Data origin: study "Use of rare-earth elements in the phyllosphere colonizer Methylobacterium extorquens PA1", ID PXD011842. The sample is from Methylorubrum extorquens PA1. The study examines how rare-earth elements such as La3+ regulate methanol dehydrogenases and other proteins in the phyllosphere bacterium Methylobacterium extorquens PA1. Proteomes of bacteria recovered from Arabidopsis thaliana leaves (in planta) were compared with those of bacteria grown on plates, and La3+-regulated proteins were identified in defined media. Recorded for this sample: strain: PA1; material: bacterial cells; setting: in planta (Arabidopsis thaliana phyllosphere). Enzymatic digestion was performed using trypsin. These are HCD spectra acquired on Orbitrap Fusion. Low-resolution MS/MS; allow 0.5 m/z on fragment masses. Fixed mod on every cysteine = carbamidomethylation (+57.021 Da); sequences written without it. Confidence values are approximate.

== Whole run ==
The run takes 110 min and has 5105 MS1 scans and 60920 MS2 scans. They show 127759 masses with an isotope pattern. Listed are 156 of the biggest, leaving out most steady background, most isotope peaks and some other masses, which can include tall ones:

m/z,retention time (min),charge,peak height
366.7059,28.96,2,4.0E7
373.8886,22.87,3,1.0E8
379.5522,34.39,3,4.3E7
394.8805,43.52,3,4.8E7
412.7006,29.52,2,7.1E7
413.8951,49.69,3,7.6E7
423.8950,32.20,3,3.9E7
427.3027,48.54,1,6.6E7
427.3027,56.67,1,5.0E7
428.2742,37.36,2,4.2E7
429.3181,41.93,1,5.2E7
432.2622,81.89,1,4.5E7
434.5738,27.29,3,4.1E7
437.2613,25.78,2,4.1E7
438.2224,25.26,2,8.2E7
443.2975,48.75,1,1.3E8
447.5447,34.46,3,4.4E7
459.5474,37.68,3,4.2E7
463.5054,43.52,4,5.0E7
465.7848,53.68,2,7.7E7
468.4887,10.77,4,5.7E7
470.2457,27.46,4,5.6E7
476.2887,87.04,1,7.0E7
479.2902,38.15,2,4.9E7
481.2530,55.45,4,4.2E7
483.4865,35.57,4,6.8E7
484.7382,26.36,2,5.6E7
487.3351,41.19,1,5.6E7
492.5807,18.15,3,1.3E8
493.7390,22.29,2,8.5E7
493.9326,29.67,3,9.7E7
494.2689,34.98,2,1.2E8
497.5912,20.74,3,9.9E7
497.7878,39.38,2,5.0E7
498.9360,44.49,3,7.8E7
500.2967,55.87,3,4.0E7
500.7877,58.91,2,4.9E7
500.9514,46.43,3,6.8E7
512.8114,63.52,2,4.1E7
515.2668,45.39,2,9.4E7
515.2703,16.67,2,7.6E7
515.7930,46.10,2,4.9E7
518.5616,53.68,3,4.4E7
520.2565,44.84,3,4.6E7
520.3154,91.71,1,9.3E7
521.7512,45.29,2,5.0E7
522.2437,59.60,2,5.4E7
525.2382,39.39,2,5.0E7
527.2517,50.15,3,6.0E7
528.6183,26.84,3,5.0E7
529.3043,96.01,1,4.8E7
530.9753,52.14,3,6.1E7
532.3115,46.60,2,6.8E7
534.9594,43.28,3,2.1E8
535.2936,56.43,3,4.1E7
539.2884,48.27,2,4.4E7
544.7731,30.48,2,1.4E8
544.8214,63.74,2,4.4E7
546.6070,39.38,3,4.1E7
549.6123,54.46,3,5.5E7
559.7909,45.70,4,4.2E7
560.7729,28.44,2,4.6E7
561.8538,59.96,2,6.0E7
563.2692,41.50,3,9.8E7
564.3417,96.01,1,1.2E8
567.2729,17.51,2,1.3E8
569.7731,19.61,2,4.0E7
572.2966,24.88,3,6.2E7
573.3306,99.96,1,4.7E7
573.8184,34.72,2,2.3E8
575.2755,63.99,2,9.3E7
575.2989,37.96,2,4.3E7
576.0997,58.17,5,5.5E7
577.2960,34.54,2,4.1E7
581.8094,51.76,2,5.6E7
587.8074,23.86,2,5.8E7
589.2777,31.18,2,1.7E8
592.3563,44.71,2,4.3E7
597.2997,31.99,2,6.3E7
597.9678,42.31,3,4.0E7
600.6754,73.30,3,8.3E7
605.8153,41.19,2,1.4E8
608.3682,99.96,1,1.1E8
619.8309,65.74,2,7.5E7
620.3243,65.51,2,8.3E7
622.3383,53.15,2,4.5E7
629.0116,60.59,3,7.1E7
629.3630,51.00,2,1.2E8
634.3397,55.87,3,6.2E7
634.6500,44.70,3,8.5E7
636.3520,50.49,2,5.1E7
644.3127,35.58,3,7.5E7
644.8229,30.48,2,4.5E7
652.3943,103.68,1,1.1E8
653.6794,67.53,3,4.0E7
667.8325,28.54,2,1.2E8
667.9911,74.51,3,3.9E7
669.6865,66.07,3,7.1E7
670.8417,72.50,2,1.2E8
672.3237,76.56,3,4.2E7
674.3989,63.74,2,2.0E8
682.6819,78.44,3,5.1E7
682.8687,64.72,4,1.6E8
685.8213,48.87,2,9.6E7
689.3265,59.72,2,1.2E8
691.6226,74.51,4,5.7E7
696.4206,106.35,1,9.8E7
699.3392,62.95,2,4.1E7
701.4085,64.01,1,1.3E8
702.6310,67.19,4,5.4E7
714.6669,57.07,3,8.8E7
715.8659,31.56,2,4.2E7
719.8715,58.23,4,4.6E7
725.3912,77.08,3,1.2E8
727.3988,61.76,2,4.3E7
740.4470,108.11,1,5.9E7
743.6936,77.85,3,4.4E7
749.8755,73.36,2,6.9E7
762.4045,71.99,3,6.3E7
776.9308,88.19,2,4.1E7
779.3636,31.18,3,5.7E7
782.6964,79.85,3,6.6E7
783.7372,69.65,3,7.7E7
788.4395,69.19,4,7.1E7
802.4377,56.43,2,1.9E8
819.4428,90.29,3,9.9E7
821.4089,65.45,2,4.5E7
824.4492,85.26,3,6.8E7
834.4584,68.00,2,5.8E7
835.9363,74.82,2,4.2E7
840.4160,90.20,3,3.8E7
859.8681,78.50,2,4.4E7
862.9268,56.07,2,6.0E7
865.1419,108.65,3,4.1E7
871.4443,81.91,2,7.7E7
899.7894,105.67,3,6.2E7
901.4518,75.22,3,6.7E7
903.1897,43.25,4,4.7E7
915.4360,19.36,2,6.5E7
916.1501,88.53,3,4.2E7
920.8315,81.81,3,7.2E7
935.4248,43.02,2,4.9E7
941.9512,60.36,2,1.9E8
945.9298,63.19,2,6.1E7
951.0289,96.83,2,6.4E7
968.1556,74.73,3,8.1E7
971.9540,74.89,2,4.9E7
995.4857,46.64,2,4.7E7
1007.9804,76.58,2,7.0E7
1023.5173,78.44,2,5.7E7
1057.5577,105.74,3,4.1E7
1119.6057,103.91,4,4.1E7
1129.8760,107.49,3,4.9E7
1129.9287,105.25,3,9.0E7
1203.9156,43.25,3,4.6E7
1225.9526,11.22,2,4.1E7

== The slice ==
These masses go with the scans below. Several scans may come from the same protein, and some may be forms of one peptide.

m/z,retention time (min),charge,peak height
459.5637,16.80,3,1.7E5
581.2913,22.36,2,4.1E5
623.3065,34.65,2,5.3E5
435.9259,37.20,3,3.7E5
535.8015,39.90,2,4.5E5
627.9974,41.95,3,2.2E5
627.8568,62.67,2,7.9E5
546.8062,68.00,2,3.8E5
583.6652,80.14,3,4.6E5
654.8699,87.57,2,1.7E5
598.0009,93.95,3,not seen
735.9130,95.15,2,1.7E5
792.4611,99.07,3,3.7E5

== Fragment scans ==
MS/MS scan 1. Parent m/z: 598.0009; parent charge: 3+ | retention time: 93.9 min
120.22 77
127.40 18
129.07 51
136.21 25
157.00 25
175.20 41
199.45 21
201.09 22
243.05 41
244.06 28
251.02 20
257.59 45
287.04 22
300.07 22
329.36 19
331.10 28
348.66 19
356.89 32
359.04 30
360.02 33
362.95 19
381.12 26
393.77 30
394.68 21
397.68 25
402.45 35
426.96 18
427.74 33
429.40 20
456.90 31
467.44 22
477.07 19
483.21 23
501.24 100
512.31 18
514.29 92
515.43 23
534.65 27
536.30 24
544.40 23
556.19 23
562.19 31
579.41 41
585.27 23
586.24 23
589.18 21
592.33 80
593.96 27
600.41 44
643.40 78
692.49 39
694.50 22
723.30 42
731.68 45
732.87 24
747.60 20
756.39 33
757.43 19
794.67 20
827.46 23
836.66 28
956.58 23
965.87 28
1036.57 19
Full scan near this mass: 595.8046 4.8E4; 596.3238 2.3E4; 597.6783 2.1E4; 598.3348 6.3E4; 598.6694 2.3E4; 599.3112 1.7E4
Potential peptides:
  (carb)-GLDLHIPAGQFVAVVGR [good, 85%]
From: ATP-binding cassette domain-containing protein (KEC54_18735, A0AAX3WAJ1, Methylorubrum extorquens)
Fragment annotation:
120.22,immonium F
175.20,y1
329.36,b3
331.10,y3
501.24,y5
579.41,b5
592.33,parent-H2O^3
600.41,y6
692.49,b6
731.68,b14^2
747.60,y7

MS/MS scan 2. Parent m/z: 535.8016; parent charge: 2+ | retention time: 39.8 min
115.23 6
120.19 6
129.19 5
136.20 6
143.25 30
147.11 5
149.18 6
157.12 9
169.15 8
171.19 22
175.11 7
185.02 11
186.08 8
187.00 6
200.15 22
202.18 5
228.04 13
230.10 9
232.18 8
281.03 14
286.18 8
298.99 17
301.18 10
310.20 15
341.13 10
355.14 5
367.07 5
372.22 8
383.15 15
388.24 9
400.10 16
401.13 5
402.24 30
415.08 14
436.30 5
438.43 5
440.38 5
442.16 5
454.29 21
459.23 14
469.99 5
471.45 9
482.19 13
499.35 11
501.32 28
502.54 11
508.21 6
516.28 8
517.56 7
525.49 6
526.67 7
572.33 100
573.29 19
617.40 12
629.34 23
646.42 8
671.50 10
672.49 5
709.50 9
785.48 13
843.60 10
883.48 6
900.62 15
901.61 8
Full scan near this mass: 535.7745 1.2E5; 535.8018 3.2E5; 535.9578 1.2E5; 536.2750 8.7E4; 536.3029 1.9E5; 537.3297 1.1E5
Potential peptides:
  VADNVAVGLGR [firm, 99%]
From: ATP-binding cassette domain-containing protein (KEC54_18735, A0AAX3WAJ1, Methylorubrum extorquens)
Fragment annotation:
143.25,a2
157.12,y1-H2O
171.19,b2
175.11,y1
232.18,y2
286.18,b3
372.22,a4
383.15,b4-NH3
400.10,b4
401.13,b4 iso1
402.24,y4
482.19,b5-NH3
499.35,b5
501.32,y5
572.33,y6
573.29,y6 iso1
671.50,y7
672.49,y7 iso1
709.50,b8-NH3
785.48,y8
883.48,y9-NH3
900.62,y9
901.61,y9 iso1

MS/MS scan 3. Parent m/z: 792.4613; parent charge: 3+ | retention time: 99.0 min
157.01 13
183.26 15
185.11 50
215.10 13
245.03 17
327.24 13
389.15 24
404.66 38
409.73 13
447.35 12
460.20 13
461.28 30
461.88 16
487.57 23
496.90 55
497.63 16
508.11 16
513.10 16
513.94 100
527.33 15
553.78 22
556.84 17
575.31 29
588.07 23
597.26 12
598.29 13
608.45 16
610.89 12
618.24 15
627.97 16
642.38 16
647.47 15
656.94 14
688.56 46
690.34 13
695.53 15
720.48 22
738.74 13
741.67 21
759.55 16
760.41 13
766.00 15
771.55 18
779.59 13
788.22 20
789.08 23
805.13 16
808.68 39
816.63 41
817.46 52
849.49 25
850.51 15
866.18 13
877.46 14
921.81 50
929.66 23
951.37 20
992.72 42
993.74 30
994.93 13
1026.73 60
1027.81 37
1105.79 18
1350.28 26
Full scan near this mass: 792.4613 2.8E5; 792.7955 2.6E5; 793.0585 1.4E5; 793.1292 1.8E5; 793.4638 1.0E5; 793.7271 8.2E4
Potential peptides:
  ALVSRPALLALDEPLGALDALTR [firm, 99%]
From: ATP-binding cassette domain-containing protein (KEC54_18735, A0AAX3WAJ1, Methylorubrum extorquens)
Fragment annotation:
185.11,b2
389.15,y3
404.66,b8^2
460.20,y4
496.90,b10^2
513.94,y10^2
527.33,b5
553.78,b11^2
575.31,y5
610.89,b12^2
688.56,y6
695.53,b7
759.55,y7
771.55,b15-H2O^2
808.68,b8
816.63,y8
921.81,b9
929.66,y9
992.72,b10
993.74,b10 iso1
1026.73,y10
1027.81,y10 iso1
1105.79,b11

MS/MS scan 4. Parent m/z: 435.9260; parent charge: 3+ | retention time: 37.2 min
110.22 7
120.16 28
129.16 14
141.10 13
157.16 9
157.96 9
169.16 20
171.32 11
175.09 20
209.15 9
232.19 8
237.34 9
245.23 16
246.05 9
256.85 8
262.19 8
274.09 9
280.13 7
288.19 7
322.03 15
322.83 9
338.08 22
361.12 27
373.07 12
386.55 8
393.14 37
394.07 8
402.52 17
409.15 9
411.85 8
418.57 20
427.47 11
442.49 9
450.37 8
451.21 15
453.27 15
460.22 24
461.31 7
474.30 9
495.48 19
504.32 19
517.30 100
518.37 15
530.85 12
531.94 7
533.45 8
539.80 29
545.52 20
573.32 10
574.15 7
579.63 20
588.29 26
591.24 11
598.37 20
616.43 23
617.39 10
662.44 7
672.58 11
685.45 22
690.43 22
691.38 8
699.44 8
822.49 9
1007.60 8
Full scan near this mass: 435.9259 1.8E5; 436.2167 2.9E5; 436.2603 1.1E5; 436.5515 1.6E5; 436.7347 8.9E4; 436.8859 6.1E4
Potential peptides:
  LAHAPTVVGVVSR [firm, 99%]
From: Putative NAD(P)H nitroreductase (KEC54_13040, A0AAX3WLK7, Methylorubrum extorquens)
Fragment annotation:
110.22,immonium H
157.16,a2 or y1-H2O
175.09,y1
262.19,y2
322.03,b3
361.12,y3
393.14,b4
394.07,b4 iso1
409.15,y8^2
460.22,y4
461.31,y4 iso1
517.30,y5
518.37,y5 iso1
573.32,b6-H2O
591.24,b6
616.43,y6
617.39,y6 iso1
690.43,b7
691.38,b7 iso1

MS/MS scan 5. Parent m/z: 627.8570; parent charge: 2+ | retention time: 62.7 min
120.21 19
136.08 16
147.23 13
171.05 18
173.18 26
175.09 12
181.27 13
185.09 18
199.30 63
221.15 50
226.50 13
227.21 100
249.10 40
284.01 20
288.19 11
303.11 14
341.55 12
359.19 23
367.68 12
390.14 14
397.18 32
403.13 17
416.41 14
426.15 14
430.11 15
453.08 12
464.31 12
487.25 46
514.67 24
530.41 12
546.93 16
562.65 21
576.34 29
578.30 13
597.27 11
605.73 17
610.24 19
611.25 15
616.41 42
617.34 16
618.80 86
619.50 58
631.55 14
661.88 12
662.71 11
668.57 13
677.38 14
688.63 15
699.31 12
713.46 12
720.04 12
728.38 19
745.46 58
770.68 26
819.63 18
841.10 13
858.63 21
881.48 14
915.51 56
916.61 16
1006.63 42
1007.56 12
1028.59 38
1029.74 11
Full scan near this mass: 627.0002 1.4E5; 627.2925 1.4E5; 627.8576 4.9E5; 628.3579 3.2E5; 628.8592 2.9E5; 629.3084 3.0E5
Potential peptides:
  LILGLEEPSAGR [firm, 99%]
From: ATP-binding cassette domain-containing protein (KEC54_18735, A0AAX3WAJ1, Methylorubrum extorquens)
Fragment annotation:
175.09,y1
199.30,a2
227.21,b2
303.11,y3
390.14,y4
397.18,b4
487.25,y5
616.41,y6
617.34,y6 iso1
618.80,parent-H2O^2
728.38,y7-NH3
745.46,y7
858.63,y8
915.51,y9
916.61,y9 iso1
1028.59,y10
1029.74,y10 iso1

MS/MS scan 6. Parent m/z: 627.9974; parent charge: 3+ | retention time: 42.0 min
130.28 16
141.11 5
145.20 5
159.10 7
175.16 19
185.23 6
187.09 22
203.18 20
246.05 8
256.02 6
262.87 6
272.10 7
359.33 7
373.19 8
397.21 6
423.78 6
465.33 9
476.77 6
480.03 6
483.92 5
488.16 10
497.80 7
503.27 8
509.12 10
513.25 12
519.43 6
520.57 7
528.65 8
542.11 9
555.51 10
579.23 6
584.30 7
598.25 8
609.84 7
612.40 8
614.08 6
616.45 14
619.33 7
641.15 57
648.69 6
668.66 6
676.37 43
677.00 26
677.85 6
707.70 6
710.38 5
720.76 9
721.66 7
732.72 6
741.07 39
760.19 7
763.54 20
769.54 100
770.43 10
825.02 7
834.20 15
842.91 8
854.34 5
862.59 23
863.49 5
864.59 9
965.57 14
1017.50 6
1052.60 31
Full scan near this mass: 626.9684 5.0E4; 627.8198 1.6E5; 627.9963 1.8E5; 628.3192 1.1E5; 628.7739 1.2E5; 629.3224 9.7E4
Potential peptides:
  ASGEGEAGNAVVIAVRPER [firm, 99%]
From: ABC transporter ATP-binding protein (KEC54_23515, A0AAX3WEK1, Methylorubrum extorquens)
Fragment annotation:
141.11,b2-H2O
159.10,b2
175.16,y1
555.51,y10^2
584.30,b7-H2O
612.40,y11^2
641.15,y12^2
676.37,y13^2
710.38,y6-NH3
741.07,y14^2
769.54,y15^2
834.20,y16^2
862.59,y17^2

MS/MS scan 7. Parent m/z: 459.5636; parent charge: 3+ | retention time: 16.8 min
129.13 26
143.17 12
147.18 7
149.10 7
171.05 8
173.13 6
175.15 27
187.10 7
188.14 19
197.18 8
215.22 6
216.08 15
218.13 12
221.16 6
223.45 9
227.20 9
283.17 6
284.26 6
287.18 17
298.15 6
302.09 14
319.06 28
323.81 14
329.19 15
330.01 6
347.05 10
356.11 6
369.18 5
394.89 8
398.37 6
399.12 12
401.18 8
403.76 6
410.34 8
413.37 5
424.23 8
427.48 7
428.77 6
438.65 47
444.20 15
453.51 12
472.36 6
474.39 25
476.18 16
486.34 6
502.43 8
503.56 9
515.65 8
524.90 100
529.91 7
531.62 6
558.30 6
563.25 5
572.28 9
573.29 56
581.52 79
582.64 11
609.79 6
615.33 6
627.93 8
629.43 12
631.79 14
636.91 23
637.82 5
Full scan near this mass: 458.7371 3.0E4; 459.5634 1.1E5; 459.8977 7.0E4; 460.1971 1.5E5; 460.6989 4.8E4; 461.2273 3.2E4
Potential peptides:
  NTLTATEAERDR [firm, 99%]
From: Flagellar motor protein MotB (Modular protein) (TK0001_3509, A0A2N9ARY2, Methylorubrum extorquens)
Fragment annotation:
175.15,y1
188.14,a2
216.08,b2
323.81,y5^2
329.19,b3
438.65,y7^2
474.39,y8^2
524.90,y9^2
581.52,y10^2
631.79,y11^2

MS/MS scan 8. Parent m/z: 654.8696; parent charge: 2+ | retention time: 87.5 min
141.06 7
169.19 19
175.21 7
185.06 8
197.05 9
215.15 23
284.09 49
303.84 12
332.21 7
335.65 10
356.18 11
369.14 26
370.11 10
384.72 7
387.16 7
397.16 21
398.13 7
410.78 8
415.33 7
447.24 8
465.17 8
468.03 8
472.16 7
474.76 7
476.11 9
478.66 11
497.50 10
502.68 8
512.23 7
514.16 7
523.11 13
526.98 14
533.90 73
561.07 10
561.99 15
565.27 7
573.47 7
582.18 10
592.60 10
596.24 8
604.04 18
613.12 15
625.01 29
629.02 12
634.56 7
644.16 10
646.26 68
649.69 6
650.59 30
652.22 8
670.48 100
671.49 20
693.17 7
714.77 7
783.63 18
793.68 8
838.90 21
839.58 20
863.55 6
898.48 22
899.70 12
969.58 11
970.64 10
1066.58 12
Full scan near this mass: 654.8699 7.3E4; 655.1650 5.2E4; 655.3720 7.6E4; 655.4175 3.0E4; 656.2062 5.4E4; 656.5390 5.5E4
Potential peptides:
  EIPADIPWVLR [firm, 99%]
From: Flagellar motor protein MotB (Modular protein) (TK0001_3509, A0A2N9ARY2, Methylorubrum extorquens)
Fragment annotation:
175.21,y1
215.15,a2
335.65,y5^2
369.14,y3-H2O
387.16,y3
533.90,y9^2
573.47,y4
646.26,parent-H2O^2
670.48,y5
671.49,y5 iso1
783.63,y6
898.48,y7
969.58,y8
1066.58,y9

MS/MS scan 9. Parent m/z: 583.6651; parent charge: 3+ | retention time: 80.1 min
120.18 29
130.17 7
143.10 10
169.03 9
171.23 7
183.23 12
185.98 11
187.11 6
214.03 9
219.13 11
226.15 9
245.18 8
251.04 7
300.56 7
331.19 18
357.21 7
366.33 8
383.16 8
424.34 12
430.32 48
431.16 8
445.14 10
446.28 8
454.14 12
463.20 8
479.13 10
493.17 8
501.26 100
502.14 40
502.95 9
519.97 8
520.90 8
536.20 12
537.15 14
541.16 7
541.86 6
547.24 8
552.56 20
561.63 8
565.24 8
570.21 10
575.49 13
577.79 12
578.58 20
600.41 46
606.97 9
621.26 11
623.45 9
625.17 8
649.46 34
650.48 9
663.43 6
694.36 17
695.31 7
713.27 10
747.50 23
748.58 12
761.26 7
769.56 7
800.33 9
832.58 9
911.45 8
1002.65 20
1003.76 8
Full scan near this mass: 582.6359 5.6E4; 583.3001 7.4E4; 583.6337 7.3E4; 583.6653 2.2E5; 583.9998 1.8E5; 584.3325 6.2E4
Compared with scan 1, the neutral mass is about 43.01 Da lighter. Shared peaks include that scan's y3, y5, y6 and y7. Shifted by that mass: that scan's b5 to 536.20, b6 to 649.46.
Potential peptides:
  GLDLHIPAGQFVAVVGR [firm, 99%]
From: ATP-binding cassette domain-containing protein (KEC54_18735, A0AAX3WAJ1, Methylorubrum extorquens)
Fragment annotation:
120.18,immonium F
143.10,a2
171.23,b2
331.19,y3
430.32,y4
431.16,y4 iso1
501.26,y5
502.14,y5 iso1
536.20,b5
575.49,b11^2
577.79,parent-H2O^3
600.41,y6
625.17,b12^2
649.46,b6
650.48,b6 iso1
747.50,y7
748.58,y7 iso1
1002.65,b10

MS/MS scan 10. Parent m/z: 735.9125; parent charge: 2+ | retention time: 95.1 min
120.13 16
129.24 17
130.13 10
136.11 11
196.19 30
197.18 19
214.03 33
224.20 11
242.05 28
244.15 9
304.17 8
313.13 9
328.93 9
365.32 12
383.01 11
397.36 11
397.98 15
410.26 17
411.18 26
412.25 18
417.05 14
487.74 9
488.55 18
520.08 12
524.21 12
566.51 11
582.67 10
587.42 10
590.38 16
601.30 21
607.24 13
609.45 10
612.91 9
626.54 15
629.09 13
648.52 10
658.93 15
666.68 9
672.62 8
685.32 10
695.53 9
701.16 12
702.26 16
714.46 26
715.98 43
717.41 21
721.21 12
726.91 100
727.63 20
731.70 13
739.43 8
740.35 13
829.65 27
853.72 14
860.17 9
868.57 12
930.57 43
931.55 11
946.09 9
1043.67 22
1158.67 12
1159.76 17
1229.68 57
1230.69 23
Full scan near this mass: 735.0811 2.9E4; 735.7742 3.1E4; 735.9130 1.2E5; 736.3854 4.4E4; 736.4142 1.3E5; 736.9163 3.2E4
Potential peptides:
  QIADLTDLLALER [firm, 99%]
From: Flagellar motor protein MotB (Modular protein) (TK0001_3509, A0A2N9ARY2, Methylorubrum extorquens)
Fragment annotation:
214.03,a2
224.20,b2-H2O
242.05,b2
304.17,y2
313.13,b3
410.26,b4-H2O
411.18,b4-NH3
417.05,y3
488.55,y4
524.21,b5-NH3
601.30,y5
714.46,y6
726.91,parent-H2O^2
739.43,b7-H2O
740.35,b7-NH3
829.65,y7
930.57,y8
931.55,y8 iso1
1043.67,y9
1158.67,y10
1229.68,y11
1230.69,y11 iso1

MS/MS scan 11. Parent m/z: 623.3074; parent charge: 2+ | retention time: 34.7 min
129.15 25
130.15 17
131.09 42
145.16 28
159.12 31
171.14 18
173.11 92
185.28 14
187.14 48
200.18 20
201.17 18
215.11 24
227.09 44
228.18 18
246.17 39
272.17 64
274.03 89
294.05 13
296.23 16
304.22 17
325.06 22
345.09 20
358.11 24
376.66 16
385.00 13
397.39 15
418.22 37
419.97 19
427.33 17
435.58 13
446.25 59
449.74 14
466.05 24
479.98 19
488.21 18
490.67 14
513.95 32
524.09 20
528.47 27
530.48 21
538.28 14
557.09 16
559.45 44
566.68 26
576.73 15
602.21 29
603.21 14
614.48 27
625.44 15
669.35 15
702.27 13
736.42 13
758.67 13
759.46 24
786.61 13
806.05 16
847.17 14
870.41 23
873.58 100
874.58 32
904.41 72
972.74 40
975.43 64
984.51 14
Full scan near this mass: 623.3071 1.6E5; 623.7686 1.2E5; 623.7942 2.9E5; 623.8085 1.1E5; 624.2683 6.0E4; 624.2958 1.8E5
Potential peptides:
  SADVDAQLAAER [firm, 99%]
From: Flagellar motor protein MotB (Modular protein) (TK0001_3509, A0A2N9ARY2, Methylorubrum extorquens)
Fragment annotation:
131.09,a2
159.12,b2
246.17,a3
274.03,b3
304.22,y2
446.25,y4
488.21,b5
559.45,y5
614.48,parent-H2O^2
669.35,b7-H2O or y6-H2O
758.67,y7
873.58,y8
874.58,y8 iso1
972.74,y9

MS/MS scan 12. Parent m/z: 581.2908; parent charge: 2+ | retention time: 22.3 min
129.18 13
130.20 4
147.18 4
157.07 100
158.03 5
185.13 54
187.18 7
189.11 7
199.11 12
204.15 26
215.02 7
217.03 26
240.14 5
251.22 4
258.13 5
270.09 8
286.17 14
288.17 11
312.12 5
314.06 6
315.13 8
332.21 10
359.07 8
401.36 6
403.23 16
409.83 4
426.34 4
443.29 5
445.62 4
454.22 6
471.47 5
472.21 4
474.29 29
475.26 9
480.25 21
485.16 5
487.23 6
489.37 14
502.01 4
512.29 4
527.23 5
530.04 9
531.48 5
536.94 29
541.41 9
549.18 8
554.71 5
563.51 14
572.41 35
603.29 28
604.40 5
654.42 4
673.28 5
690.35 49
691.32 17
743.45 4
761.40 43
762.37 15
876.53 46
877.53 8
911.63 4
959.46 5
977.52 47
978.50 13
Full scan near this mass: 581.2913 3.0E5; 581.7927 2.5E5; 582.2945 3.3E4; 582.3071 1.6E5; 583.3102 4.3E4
Potential peptides:
  ALTDASEAAQGK [firm, 99%]
From: Flagellar motor protein MotB (Modular protein) (TK0001_3509, A0A2N9ARY2, Methylorubrum extorquens)
Fragment annotation:
129.18,y1-H2O
147.18,y1
157.07,a2
185.13,b2
187.18,y2-NH3
204.15,y2
258.13,a3
286.17,b3
315.13,y3-NH3
332.21,y3
401.36,b4
403.23,y4
454.22,b5-H2O
472.21,b5
474.29,y5
475.26,y5 iso1
480.25,y10-H2O^2
489.37,y10^2
536.94,y11-H2O^2
572.41,parent-H2O^2
603.29,y6
604.40,y6 iso1
673.28,y7-NH3
690.35,y7
691.32,y7 iso1
743.45,y8-H2O
761.40,y8
762.37,y8 iso1
876.53,y9
877.53,y9 iso1
959.46,y10-H2O
977.52,y10
978.50,y10 iso1

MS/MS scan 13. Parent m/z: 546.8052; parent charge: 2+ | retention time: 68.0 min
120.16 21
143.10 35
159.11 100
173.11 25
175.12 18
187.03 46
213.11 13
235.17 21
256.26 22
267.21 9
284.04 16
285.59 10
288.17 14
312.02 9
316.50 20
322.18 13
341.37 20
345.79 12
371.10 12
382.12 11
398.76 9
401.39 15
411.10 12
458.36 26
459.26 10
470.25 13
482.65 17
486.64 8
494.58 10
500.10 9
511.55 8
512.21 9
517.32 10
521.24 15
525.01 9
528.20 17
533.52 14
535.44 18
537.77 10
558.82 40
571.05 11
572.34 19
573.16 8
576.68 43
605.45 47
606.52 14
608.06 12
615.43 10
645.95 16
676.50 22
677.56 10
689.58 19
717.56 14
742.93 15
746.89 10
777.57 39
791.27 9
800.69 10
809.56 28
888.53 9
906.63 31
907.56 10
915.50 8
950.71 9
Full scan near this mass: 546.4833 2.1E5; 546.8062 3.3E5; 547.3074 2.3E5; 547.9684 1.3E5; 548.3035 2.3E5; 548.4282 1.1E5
Potential peptides:
  SVETAFGLLR [firm, 99%]
From: ABC transporter ATP-binding protein (KEC54_23515, A0AAX3WEK1, Methylorubrum extorquens)
Fragment annotation:
120.16,immonium F
159.11,a2
175.12,y1
187.03,b2
288.17,a3 or y2
401.39,y3
458.36,y4
459.26,y4 iso1
470.25,b5-H2O
537.77,parent-H2O^2
605.45,y5
606.52,y5 iso1
676.50,y6
677.56,y6 iso1
777.57,y7
888.53,y8-H2O
906.63,y8
907.56,y8 iso1

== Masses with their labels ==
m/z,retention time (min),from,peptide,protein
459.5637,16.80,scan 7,NTLTATEAERDR,Flagellar motor protein MotB (Modular protein) (A0A2N9ARY2)
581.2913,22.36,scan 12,ALTDASEAAQGK,Flagellar motor protein MotB (Modular protein) (A0A2N9ARY2)
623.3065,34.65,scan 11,SADVDAQLAAER,Flagellar motor protein MotB (Modular protein) (A0A2N9ARY2)
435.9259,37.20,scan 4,LAHAPTVVGVVSR,Putative NAD(P)H nitroreductase (A0AAX3WLK7)
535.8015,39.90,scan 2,VADNVAVGLGR,ATP-binding cassette domain-containing protein (A0AAX3WAJ1)
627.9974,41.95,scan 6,ASGEGEAGNAVVIAVRPER,ABC transporter ATP-binding protein (A0AAX3WEK1)
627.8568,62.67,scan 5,LILGLEEPSAGR,ATP-binding cassette domain-containing protein (A0AAX3WAJ1)
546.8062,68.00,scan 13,SVETAFGLLR,ABC transporter ATP-binding protein (A0AAX3WEK1)
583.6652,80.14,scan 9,GLDLHIPAGQFVAVVGR,ATP-binding cassette domain-containing protein (A0AAX3WAJ1)
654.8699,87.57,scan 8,EIPADIPWVLR,Flagellar motor protein MotB (Modular protein) (A0A2N9ARY2)
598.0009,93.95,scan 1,(carb)-GLDLHIPAGQFVAVVGR,ATP-binding cassette domain-containing protein (A0AAX3WAJ1)
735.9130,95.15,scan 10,QIADLTDLLALER,Flagellar motor protein MotB (Modular protein) (A0A2N9ARY2)
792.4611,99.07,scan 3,ALVSRPALLALDEPLGALDALTR,ATP-binding cassette domain-containing protein (A0AAX3WAJ1)

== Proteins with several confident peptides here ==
- Scans 1, 2, 3, 5 and 9: 4 peptides of ATP-binding cassette domain-containing protein (KEC54_18735, A0AAX3WAJ1, Methylorubrum extorquens). These scans cover residues 41-57, 68-79, 109-119 and 163-185 of its 263 residues.
- Scans 6 and 13: 2 peptides of ABC transporter ATP-binding protein (KEC54_23515, A0AAX3WEK1, Methylorubrum extorquens). These scans cover residues 262-290 of its 361 residues.
- Scans 7, 8, 10, 11 and 12: 5 peptides of Flagellar motor protein MotB (Modular protein) (TK0001_3509, A0A2N9ARY2, Methylorubrum extorquens). These scans cover residues 393-405, 420-431, 434-457 and 584-594 of its 670 residues.